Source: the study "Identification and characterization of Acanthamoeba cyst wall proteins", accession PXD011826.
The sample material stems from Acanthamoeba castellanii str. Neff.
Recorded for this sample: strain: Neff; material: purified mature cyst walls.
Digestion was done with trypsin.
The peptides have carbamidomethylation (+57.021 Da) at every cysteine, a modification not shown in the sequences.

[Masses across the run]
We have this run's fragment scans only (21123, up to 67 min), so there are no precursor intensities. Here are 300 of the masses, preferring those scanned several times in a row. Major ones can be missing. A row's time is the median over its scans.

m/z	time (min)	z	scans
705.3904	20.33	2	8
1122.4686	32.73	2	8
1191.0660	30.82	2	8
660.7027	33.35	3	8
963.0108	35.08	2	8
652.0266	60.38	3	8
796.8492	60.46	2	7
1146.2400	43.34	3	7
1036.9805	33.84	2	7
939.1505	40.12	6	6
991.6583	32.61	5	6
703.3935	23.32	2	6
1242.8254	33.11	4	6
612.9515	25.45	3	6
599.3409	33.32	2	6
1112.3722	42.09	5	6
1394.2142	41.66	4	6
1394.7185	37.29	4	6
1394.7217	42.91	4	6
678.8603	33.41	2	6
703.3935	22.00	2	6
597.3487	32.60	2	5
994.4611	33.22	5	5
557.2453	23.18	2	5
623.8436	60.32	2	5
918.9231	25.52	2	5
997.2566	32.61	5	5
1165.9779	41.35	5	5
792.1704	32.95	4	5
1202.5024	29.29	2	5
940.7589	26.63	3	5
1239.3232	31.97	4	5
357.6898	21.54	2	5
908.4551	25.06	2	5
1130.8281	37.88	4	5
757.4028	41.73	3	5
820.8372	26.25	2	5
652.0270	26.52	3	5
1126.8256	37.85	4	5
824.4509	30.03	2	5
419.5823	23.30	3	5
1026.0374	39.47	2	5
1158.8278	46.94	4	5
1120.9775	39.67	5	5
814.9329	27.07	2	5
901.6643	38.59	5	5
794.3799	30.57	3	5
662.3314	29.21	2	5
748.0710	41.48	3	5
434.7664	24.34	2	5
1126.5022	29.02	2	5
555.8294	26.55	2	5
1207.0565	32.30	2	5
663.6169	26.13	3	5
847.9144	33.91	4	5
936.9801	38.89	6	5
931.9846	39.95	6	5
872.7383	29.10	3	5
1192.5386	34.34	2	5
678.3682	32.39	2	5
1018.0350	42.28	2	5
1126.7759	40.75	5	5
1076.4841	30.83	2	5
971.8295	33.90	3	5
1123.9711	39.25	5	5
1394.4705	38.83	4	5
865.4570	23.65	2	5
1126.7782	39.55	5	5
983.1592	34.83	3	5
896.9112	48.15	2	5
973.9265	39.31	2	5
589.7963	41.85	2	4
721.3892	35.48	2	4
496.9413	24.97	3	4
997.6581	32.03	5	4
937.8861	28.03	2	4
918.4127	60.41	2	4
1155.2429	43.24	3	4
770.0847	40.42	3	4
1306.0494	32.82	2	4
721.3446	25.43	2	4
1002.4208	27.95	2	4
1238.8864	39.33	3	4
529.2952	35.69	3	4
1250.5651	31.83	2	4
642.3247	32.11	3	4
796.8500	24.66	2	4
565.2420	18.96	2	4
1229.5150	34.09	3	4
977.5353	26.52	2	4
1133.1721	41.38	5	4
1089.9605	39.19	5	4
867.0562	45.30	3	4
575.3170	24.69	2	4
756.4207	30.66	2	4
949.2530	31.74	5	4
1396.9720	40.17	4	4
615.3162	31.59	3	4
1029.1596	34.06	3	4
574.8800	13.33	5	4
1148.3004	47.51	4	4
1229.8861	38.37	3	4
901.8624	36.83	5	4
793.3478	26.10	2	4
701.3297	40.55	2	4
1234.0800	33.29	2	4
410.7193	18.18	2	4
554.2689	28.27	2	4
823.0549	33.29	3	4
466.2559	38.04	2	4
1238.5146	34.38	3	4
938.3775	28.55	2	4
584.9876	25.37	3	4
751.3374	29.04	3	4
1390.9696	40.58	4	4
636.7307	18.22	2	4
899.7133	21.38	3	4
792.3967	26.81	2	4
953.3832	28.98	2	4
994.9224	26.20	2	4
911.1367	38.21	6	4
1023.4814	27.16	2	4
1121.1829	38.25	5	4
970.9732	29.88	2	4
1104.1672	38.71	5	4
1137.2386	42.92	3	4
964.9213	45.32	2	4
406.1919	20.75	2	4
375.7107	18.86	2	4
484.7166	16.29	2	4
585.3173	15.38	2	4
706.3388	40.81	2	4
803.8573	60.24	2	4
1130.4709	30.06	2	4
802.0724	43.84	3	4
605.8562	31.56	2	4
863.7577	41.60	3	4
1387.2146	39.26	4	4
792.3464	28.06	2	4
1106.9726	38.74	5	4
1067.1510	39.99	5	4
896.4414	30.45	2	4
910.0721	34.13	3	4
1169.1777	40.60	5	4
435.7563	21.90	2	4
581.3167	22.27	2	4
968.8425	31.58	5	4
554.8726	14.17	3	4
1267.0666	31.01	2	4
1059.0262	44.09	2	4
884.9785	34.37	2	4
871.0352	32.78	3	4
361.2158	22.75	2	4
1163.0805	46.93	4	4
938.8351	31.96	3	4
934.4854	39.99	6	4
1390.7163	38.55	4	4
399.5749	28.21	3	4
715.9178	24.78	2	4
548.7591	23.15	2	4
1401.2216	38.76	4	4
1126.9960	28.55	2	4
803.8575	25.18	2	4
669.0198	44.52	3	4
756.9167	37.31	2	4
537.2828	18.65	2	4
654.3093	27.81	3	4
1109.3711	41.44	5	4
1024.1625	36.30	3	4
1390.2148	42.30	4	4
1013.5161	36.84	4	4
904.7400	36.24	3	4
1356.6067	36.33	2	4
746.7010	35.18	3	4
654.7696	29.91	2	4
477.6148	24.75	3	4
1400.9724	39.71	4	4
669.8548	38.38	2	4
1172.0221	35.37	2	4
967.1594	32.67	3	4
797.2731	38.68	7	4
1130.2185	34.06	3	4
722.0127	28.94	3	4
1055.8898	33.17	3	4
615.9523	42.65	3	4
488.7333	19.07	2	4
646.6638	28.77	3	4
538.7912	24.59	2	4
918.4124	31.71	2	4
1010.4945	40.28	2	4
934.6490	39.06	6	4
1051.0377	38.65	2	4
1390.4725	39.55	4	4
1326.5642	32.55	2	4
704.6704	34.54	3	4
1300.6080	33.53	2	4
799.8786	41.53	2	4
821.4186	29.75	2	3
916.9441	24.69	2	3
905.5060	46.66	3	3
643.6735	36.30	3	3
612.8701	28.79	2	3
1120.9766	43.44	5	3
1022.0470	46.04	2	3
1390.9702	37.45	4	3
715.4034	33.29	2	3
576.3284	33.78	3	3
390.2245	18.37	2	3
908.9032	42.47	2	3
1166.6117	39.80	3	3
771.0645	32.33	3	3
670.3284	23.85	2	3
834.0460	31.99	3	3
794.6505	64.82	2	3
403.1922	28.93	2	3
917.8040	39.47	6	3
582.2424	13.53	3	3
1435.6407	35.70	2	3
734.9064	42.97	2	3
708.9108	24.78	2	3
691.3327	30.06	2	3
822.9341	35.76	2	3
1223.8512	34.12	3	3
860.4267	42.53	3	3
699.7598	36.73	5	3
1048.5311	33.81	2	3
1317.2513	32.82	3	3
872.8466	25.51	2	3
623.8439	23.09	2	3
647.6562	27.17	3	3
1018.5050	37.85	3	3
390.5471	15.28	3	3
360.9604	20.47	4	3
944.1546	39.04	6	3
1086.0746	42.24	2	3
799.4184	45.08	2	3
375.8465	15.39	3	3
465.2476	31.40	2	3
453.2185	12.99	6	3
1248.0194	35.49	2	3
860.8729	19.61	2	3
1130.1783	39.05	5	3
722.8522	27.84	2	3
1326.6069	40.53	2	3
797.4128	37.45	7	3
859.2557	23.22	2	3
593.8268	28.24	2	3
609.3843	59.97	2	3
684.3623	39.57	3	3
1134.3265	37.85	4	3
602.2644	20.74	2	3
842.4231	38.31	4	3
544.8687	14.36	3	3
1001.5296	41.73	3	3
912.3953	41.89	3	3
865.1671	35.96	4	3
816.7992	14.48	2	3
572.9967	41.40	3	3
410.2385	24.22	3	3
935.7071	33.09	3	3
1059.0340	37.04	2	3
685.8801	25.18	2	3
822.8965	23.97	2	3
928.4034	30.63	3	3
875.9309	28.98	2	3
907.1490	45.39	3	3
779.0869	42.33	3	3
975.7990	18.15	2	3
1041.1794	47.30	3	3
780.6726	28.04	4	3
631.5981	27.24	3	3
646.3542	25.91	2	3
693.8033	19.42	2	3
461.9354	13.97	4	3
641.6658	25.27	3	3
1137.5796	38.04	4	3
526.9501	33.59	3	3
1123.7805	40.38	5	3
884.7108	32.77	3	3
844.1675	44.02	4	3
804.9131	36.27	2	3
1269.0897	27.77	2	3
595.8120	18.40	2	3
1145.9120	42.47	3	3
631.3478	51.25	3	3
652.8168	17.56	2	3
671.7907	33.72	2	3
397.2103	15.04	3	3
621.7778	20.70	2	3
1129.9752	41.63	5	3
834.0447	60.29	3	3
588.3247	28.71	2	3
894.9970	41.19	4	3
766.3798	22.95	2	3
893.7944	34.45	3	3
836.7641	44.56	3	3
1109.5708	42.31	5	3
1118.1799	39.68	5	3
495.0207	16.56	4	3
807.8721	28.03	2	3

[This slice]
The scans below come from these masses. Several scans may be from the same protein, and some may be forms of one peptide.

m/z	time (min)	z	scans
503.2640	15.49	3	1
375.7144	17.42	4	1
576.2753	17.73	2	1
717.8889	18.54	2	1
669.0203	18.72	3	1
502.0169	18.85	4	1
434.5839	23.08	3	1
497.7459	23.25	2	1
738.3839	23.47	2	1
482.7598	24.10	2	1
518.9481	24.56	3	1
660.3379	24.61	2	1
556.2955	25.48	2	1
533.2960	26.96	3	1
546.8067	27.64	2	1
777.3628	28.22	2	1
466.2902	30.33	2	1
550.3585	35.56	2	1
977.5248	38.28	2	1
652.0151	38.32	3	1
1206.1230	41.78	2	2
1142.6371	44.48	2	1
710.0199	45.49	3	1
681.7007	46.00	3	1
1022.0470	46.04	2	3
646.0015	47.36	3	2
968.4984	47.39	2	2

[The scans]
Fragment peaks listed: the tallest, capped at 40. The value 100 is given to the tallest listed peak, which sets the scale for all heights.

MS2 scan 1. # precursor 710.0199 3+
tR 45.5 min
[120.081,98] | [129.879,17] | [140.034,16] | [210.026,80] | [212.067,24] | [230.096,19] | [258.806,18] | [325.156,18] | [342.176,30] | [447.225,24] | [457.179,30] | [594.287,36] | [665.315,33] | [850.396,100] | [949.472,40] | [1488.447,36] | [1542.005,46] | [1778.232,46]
Best match: NNLASTFVNAFVNAAFGQDK
Estimated confidence: highly likely
Labelled peaks: 850.396 y8, 120.081 F immonium, 949.472 y9, 594.287 y5, 665.315 y6, 342.176 b3, 447.225 y4, 212.067 b2-NH3, 325.156 b3-NH3

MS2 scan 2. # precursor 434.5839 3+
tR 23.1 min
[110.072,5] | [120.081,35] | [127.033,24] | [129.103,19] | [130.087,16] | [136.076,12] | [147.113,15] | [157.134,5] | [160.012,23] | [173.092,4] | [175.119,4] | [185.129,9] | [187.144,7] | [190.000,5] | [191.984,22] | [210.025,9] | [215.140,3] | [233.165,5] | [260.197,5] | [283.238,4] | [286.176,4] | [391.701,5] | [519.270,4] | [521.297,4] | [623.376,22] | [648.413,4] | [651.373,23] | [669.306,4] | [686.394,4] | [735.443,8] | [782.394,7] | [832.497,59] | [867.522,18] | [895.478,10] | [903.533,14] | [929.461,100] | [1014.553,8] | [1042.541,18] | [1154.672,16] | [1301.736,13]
Best match: FLRPHYDLLK
Estimated confidence: almost certain
Labelled peaks: 929.461 b7, 120.081 F immonium, 651.373 b5, 623.376 a5, 129.103 y1-H2O, 1042.541 b8, 130.087 y1-NH3, 1154.672 y9, 147.113 y1, 1301.736 precursor, 136.076 Y immonium, 1014.553 a8, 187.144 y3²⁺, 260.197 y2, 233.165 a2, 110.072 H immonium, 521.297 y8²⁺

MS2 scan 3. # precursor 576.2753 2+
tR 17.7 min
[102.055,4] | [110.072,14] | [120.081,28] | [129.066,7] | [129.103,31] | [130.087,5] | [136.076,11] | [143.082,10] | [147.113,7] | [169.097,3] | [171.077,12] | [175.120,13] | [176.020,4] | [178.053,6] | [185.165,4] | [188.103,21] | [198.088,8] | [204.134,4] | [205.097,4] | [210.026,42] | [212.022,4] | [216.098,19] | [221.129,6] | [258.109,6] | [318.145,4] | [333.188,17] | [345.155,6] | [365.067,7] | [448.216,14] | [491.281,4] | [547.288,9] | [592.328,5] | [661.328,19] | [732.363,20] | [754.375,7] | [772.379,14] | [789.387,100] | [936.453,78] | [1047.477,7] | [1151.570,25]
Best match: NTFGANVDSAR
Estimated confidence: almost certain
Labelled peaks: 789.387 y8, 936.453 y9, 120.081 F immonium, 188.103 a2, 732.363 y7, 661.328 y6, 216.098 b2, 333.188 y3, 448.216 y4, 175.120 y1, 547.288 y5, 198.088 b2-H2O, 129.066 internal GA, 345.155 b3-H2O, 205.097 internal FG

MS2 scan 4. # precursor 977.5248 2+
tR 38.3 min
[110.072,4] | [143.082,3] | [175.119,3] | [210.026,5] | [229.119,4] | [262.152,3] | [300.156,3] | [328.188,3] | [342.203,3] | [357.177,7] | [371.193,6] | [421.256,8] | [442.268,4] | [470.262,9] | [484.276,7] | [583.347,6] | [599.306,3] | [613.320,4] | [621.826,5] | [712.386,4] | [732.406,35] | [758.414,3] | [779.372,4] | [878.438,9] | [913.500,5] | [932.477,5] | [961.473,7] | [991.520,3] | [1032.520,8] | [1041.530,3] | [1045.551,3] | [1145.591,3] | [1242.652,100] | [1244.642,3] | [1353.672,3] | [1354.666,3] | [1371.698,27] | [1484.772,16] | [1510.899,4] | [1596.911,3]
Best match: AAVDLLEPLANDPVDFVR
Estimated confidence: highly likely
Labelled peaks: 1242.652 y11, 732.406 y6, 1371.698 y12, 1484.772 y13, 470.262 b5, 1032.520 y9, 421.256 y3, 357.177 b4, 961.473 y8, 583.347 b6, 621.826 y11²⁺, 712.386 b7, 613.320 y11-NH3²⁺, 442.268 a5, 229.119 internal DL, 1354.666 y12-NH3, 175.119 y1, 1145.591 y10, 1353.672 y12-H2O, 143.082 b2, 328.188 internal VDL, 342.203 internal DLL

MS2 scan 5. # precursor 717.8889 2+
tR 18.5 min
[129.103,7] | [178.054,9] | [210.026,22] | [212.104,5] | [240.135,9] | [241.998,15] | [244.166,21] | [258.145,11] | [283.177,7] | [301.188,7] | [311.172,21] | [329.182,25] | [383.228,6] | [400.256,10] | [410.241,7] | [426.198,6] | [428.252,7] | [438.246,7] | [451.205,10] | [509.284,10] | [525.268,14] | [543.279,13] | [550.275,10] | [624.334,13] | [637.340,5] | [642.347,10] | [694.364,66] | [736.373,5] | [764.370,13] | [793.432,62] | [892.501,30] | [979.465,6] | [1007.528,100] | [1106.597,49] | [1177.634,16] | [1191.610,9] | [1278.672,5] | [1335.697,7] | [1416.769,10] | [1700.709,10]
Best match: VGTAVDVVGQAGHPK
Estimated confidence: almost certain
Labelled peaks: 1007.528 y10, 694.364 y7, 793.432 y8, 1106.597 y11, 892.501 y9, 329.182 b4, 244.166 y2, 311.172 b4-H2O, 1177.634 y12, 525.268 b6-H2O, 624.334 b7-H2O, 543.279 b6, 258.145 b3, 400.256 a5, 642.347 b7, 509.284 y5, 240.135 b3-H2O, 1191.610 b13, 1335.697 y14, 438.246 y4, 301.188 a4, 129.103 a2, 428.252 b5, 410.241 b5-H2O, 1278.672 y13, 637.340 y6

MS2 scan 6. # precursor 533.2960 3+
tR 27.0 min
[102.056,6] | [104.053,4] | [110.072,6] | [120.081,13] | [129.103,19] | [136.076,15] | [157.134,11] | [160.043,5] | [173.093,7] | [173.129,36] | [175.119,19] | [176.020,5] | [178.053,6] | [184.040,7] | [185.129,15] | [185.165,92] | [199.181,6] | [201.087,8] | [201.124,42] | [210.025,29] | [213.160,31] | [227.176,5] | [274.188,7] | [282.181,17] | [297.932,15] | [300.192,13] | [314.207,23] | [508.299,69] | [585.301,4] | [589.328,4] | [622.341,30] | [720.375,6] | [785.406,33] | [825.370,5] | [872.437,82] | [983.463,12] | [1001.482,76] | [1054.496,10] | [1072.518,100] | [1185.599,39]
Best match: LVSLLAESYNPHVR
Estimated confidence: almost certain
Labelled peaks: 1072.518 y9, 185.165 a2, 872.437 y7, 1001.482 y8, 508.299 y4, 201.124 internal SL, 1185.599 y10, 173.129 internal SL-CO, 785.406 y6, 213.160 b2, 622.341 y5, 314.207 internal SLL, 175.119 y1, 282.181 b3-H2O, 136.076 Y immonium, 185.129 internal LA, 300.192 b3, 983.463 y8-H2O, 157.134 internal LA-CO, 201.087 internal AE, 173.093 internal AE-CO, 274.188 y2, 199.181 internal LL-CO, 110.072 H immonium, 102.056 E immonium, 227.176 internal LL

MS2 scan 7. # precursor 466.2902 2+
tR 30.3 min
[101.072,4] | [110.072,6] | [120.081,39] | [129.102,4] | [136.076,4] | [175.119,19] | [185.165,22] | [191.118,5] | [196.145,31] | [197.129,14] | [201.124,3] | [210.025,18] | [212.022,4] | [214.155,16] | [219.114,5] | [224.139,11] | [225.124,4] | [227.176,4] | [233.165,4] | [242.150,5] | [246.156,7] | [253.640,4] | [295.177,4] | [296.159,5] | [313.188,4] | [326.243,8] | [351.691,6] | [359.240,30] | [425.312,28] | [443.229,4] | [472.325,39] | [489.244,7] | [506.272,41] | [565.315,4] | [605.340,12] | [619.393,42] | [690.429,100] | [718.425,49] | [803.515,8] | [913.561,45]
Best match: QLAFILAR
Estimated confidence: almost certain
Labelled peaks: 690.429 y6, 619.393 y5, 120.081 F immonium, 472.325 y4, 359.240 y3, 175.119 y1, 214.155 a2, 224.139 b2-H2O, 803.515 y7, 246.156 y2, 296.159 b3-NH3, 242.150 b2, 219.114 internal AF, 191.118 internal AF-CO, 295.177 b3-H2O, 313.188 b3, 443.229 b4-NH3, 225.124 b2-NH3, 227.176 internal IL, 101.072 a1

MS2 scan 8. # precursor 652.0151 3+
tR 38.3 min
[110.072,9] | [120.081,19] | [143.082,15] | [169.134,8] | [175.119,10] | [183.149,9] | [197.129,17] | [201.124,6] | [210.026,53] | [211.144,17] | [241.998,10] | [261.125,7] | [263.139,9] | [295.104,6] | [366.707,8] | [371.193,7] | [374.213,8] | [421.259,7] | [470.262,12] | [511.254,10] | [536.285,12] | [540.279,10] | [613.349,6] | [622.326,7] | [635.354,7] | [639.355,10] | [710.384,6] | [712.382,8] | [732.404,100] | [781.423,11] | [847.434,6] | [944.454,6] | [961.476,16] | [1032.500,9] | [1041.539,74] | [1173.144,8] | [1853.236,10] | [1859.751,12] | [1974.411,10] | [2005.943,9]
Same neutral mass as scan 4, at another charge and at about the same time. Recurring here: scan 4's b2, b5, b7, y1, y3, y6 and y8.
Best match: AAVDLLEPLANDPVDFVR
Estimated confidence: almost certain
Labelled peaks: 732.404 y6, 120.081 F immonium, 211.144 internal PL, 197.129 internal PV, 961.476 y8, 143.082 b2, 536.285 y4, 470.262 b5, 511.254 internal PLAND, 175.119 y1, 183.149 internal PL-CO, 366.707 y6²⁺, 169.134 internal PV-CO, 712.382 b7, 421.259 y3, 635.354 y5, 847.434 y7, 944.454 y8-NH3

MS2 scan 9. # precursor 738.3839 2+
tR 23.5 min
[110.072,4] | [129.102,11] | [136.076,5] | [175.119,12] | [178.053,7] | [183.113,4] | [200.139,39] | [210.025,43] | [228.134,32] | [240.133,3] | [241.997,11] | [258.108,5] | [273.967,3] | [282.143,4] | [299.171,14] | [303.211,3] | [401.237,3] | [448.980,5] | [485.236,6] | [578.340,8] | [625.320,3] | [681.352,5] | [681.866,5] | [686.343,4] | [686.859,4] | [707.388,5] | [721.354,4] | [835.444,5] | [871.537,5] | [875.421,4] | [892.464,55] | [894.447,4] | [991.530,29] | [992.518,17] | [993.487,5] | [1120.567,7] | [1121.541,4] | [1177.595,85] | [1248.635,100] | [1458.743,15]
Best match: NLAGEVGQEFQKR
Estimated confidence: almost certain
Labelled peaks: 1248.635 y11, 1177.595 y10, 892.464 y7, 200.139 a2, 228.134 b2, 991.530 y8, 299.171 b3, 175.119 y1, 578.340 y4, 1120.567 y9, 485.236 b5, 707.388 y5, 835.444 y6, 258.108 internal QE, 282.143 b3-NH3, 303.211 y2

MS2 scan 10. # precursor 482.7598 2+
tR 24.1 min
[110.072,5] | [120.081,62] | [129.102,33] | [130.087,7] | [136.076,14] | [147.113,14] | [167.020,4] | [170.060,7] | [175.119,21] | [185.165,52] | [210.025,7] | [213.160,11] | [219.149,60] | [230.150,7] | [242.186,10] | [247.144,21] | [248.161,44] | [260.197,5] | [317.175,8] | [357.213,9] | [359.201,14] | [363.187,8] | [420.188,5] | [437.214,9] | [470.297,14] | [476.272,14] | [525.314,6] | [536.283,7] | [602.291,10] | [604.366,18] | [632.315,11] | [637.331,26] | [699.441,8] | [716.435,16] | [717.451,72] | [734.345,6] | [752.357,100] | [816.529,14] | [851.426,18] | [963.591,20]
Best match: LVDTVFDR
Estimated confidence: almost certain
Labelled peaks: 752.357 y6, 120.081 F immonium, 185.165 a2, 637.331 y5, 175.119 y1, 851.426 y7, 213.160 b2, 437.214 y3, 536.283 y4, 734.345 y6-H2O, 420.188 y3-NH3

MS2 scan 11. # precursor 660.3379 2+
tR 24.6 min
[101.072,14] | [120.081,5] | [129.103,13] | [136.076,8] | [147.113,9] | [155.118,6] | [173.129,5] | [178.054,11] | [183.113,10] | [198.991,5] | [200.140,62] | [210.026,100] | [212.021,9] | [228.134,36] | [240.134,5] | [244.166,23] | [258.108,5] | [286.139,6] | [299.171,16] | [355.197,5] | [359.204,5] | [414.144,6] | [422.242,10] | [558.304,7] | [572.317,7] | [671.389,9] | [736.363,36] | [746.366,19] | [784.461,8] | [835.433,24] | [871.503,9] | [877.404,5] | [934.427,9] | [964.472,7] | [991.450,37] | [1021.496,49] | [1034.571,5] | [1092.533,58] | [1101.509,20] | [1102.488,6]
Compared with scan 9, the neutral mass is about 156.09 Da lighter. Shared peaks include scan 9's b2 and b3. Shifted by that mass: scan 9's y4 to 422.242 (y3 here), y7 to 736.363 (y6 here), y8 to 835.433 (y7 here), y9 to 964.472 (y8 here), y10 to 1021.496 (y9 here).
Best match: NLAGEVGQEFQK
Estimated confidence: highly likely
Labelled peaks: 200.140 a2, 1092.533 y10, 1021.496 y9, 736.363 y6, 228.134 b2, 835.433 y7, 299.171 b3, 101.072 Q immonium, 129.103 y1-H2O, 422.242 y3, 147.113 y1, 964.472 y8, 286.139 internal GEV, 258.108 internal QE, 120.081 F immonium

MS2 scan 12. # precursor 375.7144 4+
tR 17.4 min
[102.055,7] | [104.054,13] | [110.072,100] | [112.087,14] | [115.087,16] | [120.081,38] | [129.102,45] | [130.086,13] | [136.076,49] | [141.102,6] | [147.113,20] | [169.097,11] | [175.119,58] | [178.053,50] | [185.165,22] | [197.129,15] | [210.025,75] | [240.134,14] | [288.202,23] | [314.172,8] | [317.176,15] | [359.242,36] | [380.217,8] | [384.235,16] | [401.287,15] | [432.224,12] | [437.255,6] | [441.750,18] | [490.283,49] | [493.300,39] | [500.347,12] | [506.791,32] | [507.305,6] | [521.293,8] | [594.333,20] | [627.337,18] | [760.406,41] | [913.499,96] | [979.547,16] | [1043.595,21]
Best match: LNRHPAALHMAIR
Estimated confidence: almost certain
Labelled peaks: 110.072 H immonium, 175.119 y1, 490.283 y4, 493.300 a4, 359.242 y3, 288.202 y2, 627.337 y5, 441.750 y8²⁺, 384.235 b3, 979.547 y9, 240.134 internal PAA, 112.087 R-NH3 immonium, 104.054 M immonium, 521.293 b4, 314.172 y5²⁺, 437.255 b8²⁺

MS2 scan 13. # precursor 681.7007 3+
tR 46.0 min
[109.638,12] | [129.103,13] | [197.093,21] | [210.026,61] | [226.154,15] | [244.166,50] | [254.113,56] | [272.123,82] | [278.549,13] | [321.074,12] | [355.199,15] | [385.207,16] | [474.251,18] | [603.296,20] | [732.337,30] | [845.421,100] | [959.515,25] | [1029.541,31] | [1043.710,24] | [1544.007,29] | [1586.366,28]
Best match: [Acetyl]-ATGLTSASGLLALLEETEPK
Estimated confidence: highly likely
Labelled peaks: 845.421 y7, 272.123 b3, 254.113 b3-H2O, 244.166 y2, 1029.541 y9, 732.337 y6, 197.093 b2-H2O, 603.296 y5, 474.251 y4, 385.207 b4, 226.154 y2-H2O, 355.199 y3-H2O, 129.103 y1-H2O

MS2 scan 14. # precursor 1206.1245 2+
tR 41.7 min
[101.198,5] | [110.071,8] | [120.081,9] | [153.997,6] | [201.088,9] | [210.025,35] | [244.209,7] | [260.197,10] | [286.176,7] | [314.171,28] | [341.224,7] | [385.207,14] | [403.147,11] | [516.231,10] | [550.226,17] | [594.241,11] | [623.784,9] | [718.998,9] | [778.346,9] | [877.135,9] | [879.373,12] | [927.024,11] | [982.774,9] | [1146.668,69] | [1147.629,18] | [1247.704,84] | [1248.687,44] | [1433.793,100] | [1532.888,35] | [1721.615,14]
Best match: AELATDDYVSVTPIMEGFVILK
Estimated confidence: highly likely
Labelled peaks: 1433.793 y13, 1247.704 y11, 1146.668 y10, 1532.888 y14, 314.171 b3, 385.207 b4, 879.373 b8, 403.147 internal ATDD, 260.197 y2, 120.081 F immonium, 201.088 b2, 286.176 a3

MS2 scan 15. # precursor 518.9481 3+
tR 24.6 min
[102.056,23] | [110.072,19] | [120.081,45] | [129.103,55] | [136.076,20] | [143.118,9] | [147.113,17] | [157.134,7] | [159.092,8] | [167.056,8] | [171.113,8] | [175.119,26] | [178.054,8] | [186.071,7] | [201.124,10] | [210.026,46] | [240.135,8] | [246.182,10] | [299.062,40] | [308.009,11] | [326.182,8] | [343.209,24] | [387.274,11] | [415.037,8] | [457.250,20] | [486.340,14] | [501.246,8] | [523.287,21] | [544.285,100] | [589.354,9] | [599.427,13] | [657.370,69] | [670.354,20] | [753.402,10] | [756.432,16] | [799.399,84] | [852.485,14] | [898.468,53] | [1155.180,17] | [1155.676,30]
Best match: KPEPAFEVLSNPAR
Estimated confidence: almost certain
Labelled peaks: 544.285 y5, 799.399 b7, 657.370 y6, 898.468 b8, 120.081 F immonium, 175.119 y1, 343.209 y3, 102.056 E immonium, 523.287 b5, 670.354 b6, 457.250 y4, 756.432 y7, 201.124 internal LS, 326.182 y3-NH3

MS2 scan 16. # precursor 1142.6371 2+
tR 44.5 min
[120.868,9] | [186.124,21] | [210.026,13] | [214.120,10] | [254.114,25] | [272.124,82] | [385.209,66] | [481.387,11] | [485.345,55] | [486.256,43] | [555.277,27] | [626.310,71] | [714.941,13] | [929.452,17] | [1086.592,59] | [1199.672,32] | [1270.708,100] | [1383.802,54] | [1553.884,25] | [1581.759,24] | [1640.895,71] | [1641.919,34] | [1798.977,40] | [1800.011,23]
Relative to scan 13, the neutral mass is about 241.18 Da heavier. The peaks in common include that scan's b3 and b4. Moved by the same mass: scan 13's y2 to 485.345 (y4 here), y7 to 1086.592 (y9 here), y9 to 1270.708 (y11 here).
Best match: [Acetyl]-ATGLTSASGLLALLEETEPKLK
Estimated confidence: highly likely
Labelled peaks: 1270.708 y11, 272.124 b3, 626.310 b7-H2O, 385.209 b4, 1086.592 y9, 485.345 y4, 1383.802 y12, 486.256 b5, 1798.977 y17, 1199.672 y10, 555.277 b6-H2O, 1553.884 y14, 254.114 b3-H2O

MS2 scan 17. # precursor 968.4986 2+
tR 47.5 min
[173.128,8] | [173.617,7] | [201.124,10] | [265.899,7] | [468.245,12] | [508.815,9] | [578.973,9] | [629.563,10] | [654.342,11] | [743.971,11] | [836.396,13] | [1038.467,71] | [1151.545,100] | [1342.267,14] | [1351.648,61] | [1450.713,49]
Best match: SLADVVSILAMTMAAEGTR
Estimated confidence: highly likely
Labelled peaks: 1151.545 y11, 1038.467 y10, 1351.648 y13, 1450.713 y14, 836.396 y8, 468.245 b5-H2O, 654.342 b7-H2O, 201.124 b2, 173.128 a2

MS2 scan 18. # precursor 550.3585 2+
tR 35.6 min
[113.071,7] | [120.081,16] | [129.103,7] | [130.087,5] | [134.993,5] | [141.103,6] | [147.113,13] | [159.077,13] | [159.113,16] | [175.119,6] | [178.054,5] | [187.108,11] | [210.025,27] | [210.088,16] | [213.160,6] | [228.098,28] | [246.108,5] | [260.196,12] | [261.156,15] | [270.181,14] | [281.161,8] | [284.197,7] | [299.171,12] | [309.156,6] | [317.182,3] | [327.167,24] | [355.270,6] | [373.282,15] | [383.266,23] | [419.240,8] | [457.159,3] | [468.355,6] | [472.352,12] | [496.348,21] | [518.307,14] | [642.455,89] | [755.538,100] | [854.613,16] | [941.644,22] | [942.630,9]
Best match: GTSVLGIVLLK
Estimated confidence: almost certain
Labelled peaks: 755.538 y7, 642.455 y6, 228.098 b3-H2O, 327.167 b4-H2O, 383.266 internal VLGI, 941.644 y9, 854.613 y8, 159.113 internal SV-CO, 373.282 y3, 270.181 internal VLG, 147.113 y1, 159.077 b2, 472.352 y4, 260.196 y2, 187.108 internal SV, 129.103 y1-H2O, 284.197 internal LGI, 355.270 y3-H2O, 213.160 internal VL, 130.087 y1-NH3, 246.108 b3

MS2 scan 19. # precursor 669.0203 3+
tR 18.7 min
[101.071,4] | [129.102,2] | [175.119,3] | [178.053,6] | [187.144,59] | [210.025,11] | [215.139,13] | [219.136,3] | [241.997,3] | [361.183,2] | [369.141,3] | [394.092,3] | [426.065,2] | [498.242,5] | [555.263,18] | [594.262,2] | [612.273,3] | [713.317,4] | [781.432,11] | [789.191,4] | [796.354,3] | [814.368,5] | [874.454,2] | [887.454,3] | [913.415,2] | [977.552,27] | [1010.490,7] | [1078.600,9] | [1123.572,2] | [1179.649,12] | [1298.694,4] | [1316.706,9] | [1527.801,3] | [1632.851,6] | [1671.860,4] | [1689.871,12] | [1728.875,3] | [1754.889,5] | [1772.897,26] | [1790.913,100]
Best match: TITGSQTHTTPVLIGHGER
Estimated confidence: almost certain
Labelled peaks: 1790.913 y17, 187.144 a2, 977.552 y9, 1772.897 y17-H2O, 555.263 y5, 215.139 b2, 1689.871 y16, 1179.649 y11, 781.432 y7, 1316.706 y12, 1078.600 y10, 1010.490 b10-H2O, 1632.851 y15, 498.242 y4, 1671.860 y16-H2O, 1298.694 y12-H2O, 101.071 Q immonium, 1527.801 y14-H2O, 175.119 y1, 887.454 y17-NH3²⁺, 361.183 y3

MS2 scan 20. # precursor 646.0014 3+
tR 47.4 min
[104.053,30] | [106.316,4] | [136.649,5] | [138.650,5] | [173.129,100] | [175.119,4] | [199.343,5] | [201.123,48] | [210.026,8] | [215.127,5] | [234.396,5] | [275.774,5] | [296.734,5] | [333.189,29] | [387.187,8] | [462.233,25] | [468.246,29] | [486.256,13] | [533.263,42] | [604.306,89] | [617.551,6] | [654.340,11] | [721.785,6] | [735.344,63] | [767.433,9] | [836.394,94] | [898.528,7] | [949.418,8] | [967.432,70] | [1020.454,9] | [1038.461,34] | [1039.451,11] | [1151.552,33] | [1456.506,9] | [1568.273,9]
Same neutral mass as scan 17, in a different charge state and at about the same time. Shared peaks include scan 17's b2, y8, y10 and y11.
Best match: SLADVVSILAMTMAAEGTR
Estimated confidence: almost certain
Labelled peaks: 173.129 a2, 836.394 y8, 604.306 y6, 967.432 y9, 735.344 y7, 201.123 b2, 533.263 y5, 1038.461 y10, 1151.552 y11, 104.053 M immonium, 333.189 y3, 468.246 b5-H2O, 462.233 y4, 486.256 b5, 654.340 b7-H2O, 1020.454 y10-H2O, 767.433 b8-H2O, 949.418 y9-H2O, 387.187 b4, 898.528 b9, 175.119 y1

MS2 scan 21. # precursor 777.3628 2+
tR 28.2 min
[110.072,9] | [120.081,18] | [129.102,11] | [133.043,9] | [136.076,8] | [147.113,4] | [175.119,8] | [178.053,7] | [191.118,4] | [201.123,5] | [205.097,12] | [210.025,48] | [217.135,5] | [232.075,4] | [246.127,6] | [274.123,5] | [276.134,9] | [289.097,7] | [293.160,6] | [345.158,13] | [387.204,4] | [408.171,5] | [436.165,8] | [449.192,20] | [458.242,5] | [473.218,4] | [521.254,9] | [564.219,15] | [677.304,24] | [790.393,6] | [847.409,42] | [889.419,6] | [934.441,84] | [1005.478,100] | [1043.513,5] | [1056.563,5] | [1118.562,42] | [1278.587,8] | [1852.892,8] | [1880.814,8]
Best match: FGACLASGIIDCGGR
Estimated confidence: almost certain
Labelled peaks: 1005.478 y10, 934.441 y9, 1118.562 y11, 847.409 y8, 677.304 y6, 449.192 y4, 120.081 F immonium, 564.219 y5, 345.158 internal ACL, 205.097 b2, 133.043 C(cam) immonium, 276.134 b3, 1278.587 y12, 436.165 b4, 175.119 y1, 289.097 internal GAC, 790.393 y7, 246.127 internal CL-CO, 408.171 a4, 274.123 internal CL, 232.075 internal AC

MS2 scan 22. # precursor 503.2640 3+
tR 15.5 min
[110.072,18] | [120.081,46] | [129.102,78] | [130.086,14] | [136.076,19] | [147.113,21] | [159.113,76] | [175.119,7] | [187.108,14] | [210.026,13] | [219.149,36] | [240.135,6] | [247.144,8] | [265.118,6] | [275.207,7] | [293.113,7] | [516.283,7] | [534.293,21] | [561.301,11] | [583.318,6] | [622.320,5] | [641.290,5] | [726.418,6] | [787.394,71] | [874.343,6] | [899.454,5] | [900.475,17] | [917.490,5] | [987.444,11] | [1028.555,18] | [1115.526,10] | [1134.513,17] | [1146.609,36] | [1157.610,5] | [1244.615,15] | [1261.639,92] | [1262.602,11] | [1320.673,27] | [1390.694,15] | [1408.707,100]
Best match: SVYEKLPEGDNKK with an M+1 precursor
Estimated confidence: almost certain
Labelled peaks: 129.102 y1-H2O, 159.113 a2, 787.394 y7, 1320.673 y11, 147.113 y1, 534.293 internal YEKL, 136.076 Y immonium, 900.475 y8, 187.108 b2, 130.086 y1-NH3, 561.301 y5, 275.207 y2, 1157.610 y10, 641.290 internal PEGDNK

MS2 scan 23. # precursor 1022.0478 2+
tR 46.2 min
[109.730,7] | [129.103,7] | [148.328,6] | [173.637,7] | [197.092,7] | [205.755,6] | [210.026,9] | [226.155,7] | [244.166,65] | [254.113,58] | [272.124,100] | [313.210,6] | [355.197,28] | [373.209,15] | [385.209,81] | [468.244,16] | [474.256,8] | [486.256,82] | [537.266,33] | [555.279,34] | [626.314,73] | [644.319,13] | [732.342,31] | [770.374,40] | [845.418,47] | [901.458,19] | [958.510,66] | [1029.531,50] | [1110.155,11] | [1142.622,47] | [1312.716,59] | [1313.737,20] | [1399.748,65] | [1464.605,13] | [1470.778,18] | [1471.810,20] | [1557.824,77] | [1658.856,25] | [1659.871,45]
The same neutral mass as scan 13, in a different charge state and at about the same time. The peaks in common include scan 13's b3, b4, y2, y4, y6, y7 and y9.
Best match: [Acetyl]-ATGLTSASGLLALLEETEPK
Estimated confidence: almost certain
Labelled peaks: 272.124 b3, 486.256 b5, 385.209 b4, 1557.824 y15, 626.314 b7-H2O, 958.510 y8, 1399.748 y13, 244.166 y2, 1312.716 y12, 254.113 b3-H2O, 1029.531 y9, 1142.622 y10, 845.418 y7, 1659.871 y16 isotope, 770.374 b9-H2O, 555.279 b6-H2O, 732.342 y6, 355.197 y3-H2O, 1658.856 y16, 901.458 b10, 1470.778 y14, 468.244 b5-H2O, 373.209 y3, 644.319 b7, 474.256 y4, 197.092 b2-H2O, 129.103 y1-H2O, 226.155 y2-H2O

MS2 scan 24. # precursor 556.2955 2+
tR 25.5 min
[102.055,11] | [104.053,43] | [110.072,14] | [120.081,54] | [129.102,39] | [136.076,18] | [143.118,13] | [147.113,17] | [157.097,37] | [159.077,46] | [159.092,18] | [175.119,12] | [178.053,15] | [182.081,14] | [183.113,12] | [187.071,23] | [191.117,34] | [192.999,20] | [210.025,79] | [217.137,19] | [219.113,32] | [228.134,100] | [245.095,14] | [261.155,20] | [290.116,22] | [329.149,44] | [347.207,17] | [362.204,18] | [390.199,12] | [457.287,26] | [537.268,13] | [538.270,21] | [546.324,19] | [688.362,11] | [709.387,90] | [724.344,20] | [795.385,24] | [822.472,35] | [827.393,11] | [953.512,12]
Best match: SAMIYALSAGK
Estimated confidence: almost certain
Labelled peaks: 709.387 y7, 159.077 b2, 104.053 M immonium, 129.102 y1-H2O, 822.472 y8, 290.116 b3, 546.324 y6, 136.076 Y immonium, 362.204 y4, 147.113 y1, 953.512 y9

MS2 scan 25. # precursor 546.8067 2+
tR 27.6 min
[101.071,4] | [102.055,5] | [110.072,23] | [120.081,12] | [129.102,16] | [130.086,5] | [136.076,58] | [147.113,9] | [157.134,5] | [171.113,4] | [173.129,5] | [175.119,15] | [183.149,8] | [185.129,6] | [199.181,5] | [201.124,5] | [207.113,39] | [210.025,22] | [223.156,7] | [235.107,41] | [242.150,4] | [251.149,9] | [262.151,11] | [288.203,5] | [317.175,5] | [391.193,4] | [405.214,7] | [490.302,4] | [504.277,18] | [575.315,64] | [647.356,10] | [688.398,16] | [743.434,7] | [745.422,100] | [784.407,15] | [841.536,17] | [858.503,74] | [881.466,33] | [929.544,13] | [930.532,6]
Best match: YALGIALESR
Estimated confidence: almost certain
Labelled peaks: 745.422 y7, 858.503 y8, 575.315 y5, 136.076 Y immonium, 235.107 b2, 207.113 a2, 504.277 y4, 688.398 y6, 175.119 y1, 929.544 y9, 262.151 y2, 405.214 b4, 185.129 internal AL, 102.055 E immonium, 157.134 internal AL-CO, 391.193 y3, 171.113 internal LG, 242.150 internal ALG

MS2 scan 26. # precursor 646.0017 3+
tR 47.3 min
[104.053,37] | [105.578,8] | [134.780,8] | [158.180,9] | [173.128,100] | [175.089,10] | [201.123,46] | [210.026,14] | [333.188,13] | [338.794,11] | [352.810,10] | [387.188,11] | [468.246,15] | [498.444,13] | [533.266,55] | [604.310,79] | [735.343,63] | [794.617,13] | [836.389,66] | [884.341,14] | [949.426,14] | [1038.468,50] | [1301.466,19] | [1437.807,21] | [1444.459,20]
The same neutral mass as scan 17, in a different charge state and at about the same time. The peaks in common include that scan's b2, y8 and y10.
Best match: SLADVVSILAMTMAAEGTR
Estimated confidence: highly likely
Labelled peaks: 173.128 a2, 604.310 y6, 836.389 y8, 735.343 y7, 533.266 y5, 1038.468 y10, 201.123 b2, 104.053 M immonium, 468.246 b5-H2O, 949.426 y9-H2O, 333.188 y3, 387.188 b4

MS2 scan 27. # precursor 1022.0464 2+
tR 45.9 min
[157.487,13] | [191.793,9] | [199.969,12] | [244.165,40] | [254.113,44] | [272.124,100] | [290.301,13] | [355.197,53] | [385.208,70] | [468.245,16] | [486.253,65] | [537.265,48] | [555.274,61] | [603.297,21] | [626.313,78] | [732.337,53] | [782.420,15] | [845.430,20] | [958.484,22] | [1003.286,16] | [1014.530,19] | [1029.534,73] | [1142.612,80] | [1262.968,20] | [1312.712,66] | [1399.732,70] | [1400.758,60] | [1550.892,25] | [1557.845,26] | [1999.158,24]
Same neutral mass as scan 13, at another charge and at about the same time. The peaks in common include that scan's b3, b4, y2, y5, y6, y7 and y9.
Best match: [Acetyl]-ATGLTSASGLLALLEETEPK
Estimated confidence: almost certain
Labelled peaks: 272.124 b3, 1142.612 y10, 626.313 b7-H2O, 1029.534 y9, 385.208 b4, 1312.712 y12, 486.253 b5, 555.274 b6-H2O, 355.197 y3-H2O, 732.337 y6, 254.113 b3-H2O, 244.165 y2, 1557.845 y15, 603.297 y5, 845.430 y7, 1014.530 b11, 468.245 b5-H2O

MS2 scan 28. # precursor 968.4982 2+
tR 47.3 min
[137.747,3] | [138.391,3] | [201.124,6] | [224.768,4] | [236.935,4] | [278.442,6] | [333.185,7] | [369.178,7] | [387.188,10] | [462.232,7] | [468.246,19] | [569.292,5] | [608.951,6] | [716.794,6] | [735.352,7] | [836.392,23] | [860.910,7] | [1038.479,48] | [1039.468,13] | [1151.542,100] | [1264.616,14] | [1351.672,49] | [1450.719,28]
The same neutral mass as scan 20, at another charge and at about the same time. Shared peaks include scan 20's b2, b4, y3, y4, y7, y8, y10 and y11.
Best match: SLADVVSILAMTMAAEGTR
Estimated confidence: almost certain
Labelled peaks: 1151.542 y11, 1351.672 y13, 1038.479 y10, 1450.719 y14, 836.392 y8, 468.246 b5-H2O, 1264.616 y12, 387.188 b4, 462.232 y4, 735.352 y7, 369.178 b4-H2O, 333.185 y3, 201.124 b2

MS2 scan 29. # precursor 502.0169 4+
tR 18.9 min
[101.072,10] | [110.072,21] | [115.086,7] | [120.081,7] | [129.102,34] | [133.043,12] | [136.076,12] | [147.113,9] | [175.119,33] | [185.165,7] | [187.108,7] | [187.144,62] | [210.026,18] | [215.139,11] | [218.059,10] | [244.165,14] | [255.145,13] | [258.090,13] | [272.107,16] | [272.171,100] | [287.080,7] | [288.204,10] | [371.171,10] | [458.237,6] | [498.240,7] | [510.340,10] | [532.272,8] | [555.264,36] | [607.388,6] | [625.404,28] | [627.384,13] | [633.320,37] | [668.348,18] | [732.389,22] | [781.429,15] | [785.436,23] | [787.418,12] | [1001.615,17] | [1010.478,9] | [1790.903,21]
The same neutral mass as scan 19, in a different charge state and at about the same time. Recurring here: that scan's b2, y1, y4, y5, y7 and y17.
Best match: TITGSQTHTTPVLIGHGER
Estimated confidence: highly likely
Labelled peaks: 187.144 a2, 555.264 y5, 175.119 y1, 1790.903 y17, 110.072 H immonium, 668.348 y6, 781.429 y7, 215.139 b2, 101.072 Q immonium, 1010.478 b10-H2O, 498.240 y4

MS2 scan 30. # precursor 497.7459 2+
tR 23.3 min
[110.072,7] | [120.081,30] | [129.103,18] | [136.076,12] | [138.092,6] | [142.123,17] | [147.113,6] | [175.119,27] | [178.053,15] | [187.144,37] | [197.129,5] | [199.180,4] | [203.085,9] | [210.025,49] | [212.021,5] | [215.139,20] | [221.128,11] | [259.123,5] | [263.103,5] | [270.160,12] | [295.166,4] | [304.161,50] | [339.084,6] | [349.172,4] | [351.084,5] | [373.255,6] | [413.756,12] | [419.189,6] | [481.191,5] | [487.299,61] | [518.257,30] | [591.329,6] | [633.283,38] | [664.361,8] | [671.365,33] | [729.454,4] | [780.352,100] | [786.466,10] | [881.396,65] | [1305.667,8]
Best match: ITFDVDER
Estimated confidence: almost certain
Labelled peaks: 780.352 y6, 881.396 y7, 304.161 y2, 633.283 y5, 187.144 a2, 120.081 F immonium, 518.257 y4, 175.119 y1, 215.139 b2, 419.189 y3, 197.129 b2-H2O, 263.103 internal FD

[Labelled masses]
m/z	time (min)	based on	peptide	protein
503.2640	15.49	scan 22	SVYEKLPEGDNKK with an M+1 precursor	Proteasome/cyclosome repeat containing protein (L8GMH4)
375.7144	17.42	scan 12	LNRHPAALHMAIR	Proteasome/cyclosome repeat containing protein (L8GMH4)
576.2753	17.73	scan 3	NTFGANVDSAR	Proteasome/cyclosome repeat containing protein (L8GMH4)
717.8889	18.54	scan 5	VGTAVDVVGQAGHPK	Proteasome/cyclosome repeat containing protein (L8GMH4)
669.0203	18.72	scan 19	TITGSQTHTTPVLIGHGER	Proteasome/cyclosome repeat containing protein (L8GMH4)
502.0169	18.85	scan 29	TITGSQTHTTPVLIGHGER	Proteasome/cyclosome repeat containing protein (L8GMH4)
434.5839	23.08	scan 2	FLRPHYDLLK	Proteasome/cyclosome repeat containing protein (L8GMH4)
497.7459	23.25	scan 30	ITFDVDER	Proteasome 26S subunit, nonATPase, 1, putative (L8GVI7)
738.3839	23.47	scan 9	NLAGEVGQEFQKR	Proteasome/cyclosome repeat containing protein (L8GMH4)
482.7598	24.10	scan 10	LVDTVFDR	Proteasome 26S subunit, nonATPase, 1, putative (L8GVI7)
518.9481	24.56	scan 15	KPEPAFEVLSNPAR	Proteasome 26S subunit, nonATPase, 1, putative (L8GVI7)
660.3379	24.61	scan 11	NLAGEVGQEFQK	Proteasome/cyclosome repeat containing protein (L8GMH4)
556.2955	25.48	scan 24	SAMIYALSAGK	Proteasome 26S subunit, nonATPase, 1, putative (L8GVI7)
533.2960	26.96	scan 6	LVSLLAESYNPHVR	Proteasome 26S subunit, nonATPase, 1, putative (L8GVI7)
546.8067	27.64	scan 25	YALGIALESR	Proteasome 26S subunit, nonATPase, 1, putative (L8GVI7)
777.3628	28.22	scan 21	FGACLASGIIDCGGR	Proteasome 26S subunit, nonATPase, 1, putative (L8GVI7)
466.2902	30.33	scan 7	QLAFILAR	Proteasome/cyclosome repeat containing protein (L8GMH4)
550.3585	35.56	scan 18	GTSVLGIVLLK	Proteasome 26S subunit, nonATPase, 1, putative (L8GVI7)
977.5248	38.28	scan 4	AAVDLLEPLANDPVDFVR	Proteasome 26S subunit, nonATPase, 1, putative (L8GVI7)
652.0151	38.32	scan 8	AAVDLLEPLANDPVDFVR	Proteasome 26S subunit, nonATPase, 1, putative (L8GVI7)
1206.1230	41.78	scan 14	AELATDDYVSVTPIMEGFVILK	Proteasome/cyclosome repeat containing protein (L8GMH4)
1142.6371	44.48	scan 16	[Acetyl]-ATGLTSASGLLALLEETEPKLK	Proteasome 26S subunit, nonATPase, 1, putative (L8GVI7)
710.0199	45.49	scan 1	NNLASTFVNAFVNAAFGQDK	Proteasome/cyclosome repeat containing protein (L8GMH4)
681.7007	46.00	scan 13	[Acetyl]-ATGLTSASGLLALLEETEPK	Proteasome 26S subunit, nonATPase, 1, putative (L8GVI7)
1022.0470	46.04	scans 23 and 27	[Acetyl]-ATGLTSASGLLALLEETEPK	Proteasome 26S subunit, nonATPase, 1, putative (L8GVI7)
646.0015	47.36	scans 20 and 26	SLADVVSILAMTMAAEGTR	Proteasome/cyclosome repeat containing protein (L8GMH4)
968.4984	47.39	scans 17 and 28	SLADVVSILAMTMAAEGTR	Proteasome/cyclosome repeat containing protein (L8GMH4)

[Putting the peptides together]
- Scans 1, 2, 3, 5, 7, 9, 11, 12, 14, 17, 19, 20, 22, 26, 28 and 29: 12 peptides of Proteasome/cyclosome repeat containing protein (ACA1_105760, L8GMH4). These scans cover residues 89-130, 154-166, 251-263, 285-292, 347-377 and 797-852 of its 868 residues.
- Scans 4, 6, 8, 10, 13, 15, 16, 18, 21, 23, 24, 25, 27 and 30: 11 peptides of Proteasome 26S subunit, nonATPase, 1, putative (ACA1_128490, L8GVI7). These scans cover residues 2-23, 79-89, 133-140, 149-158, 638-651, 669-686, 730-744, 893-906, 915-922 and 929-939 of its 982 residues.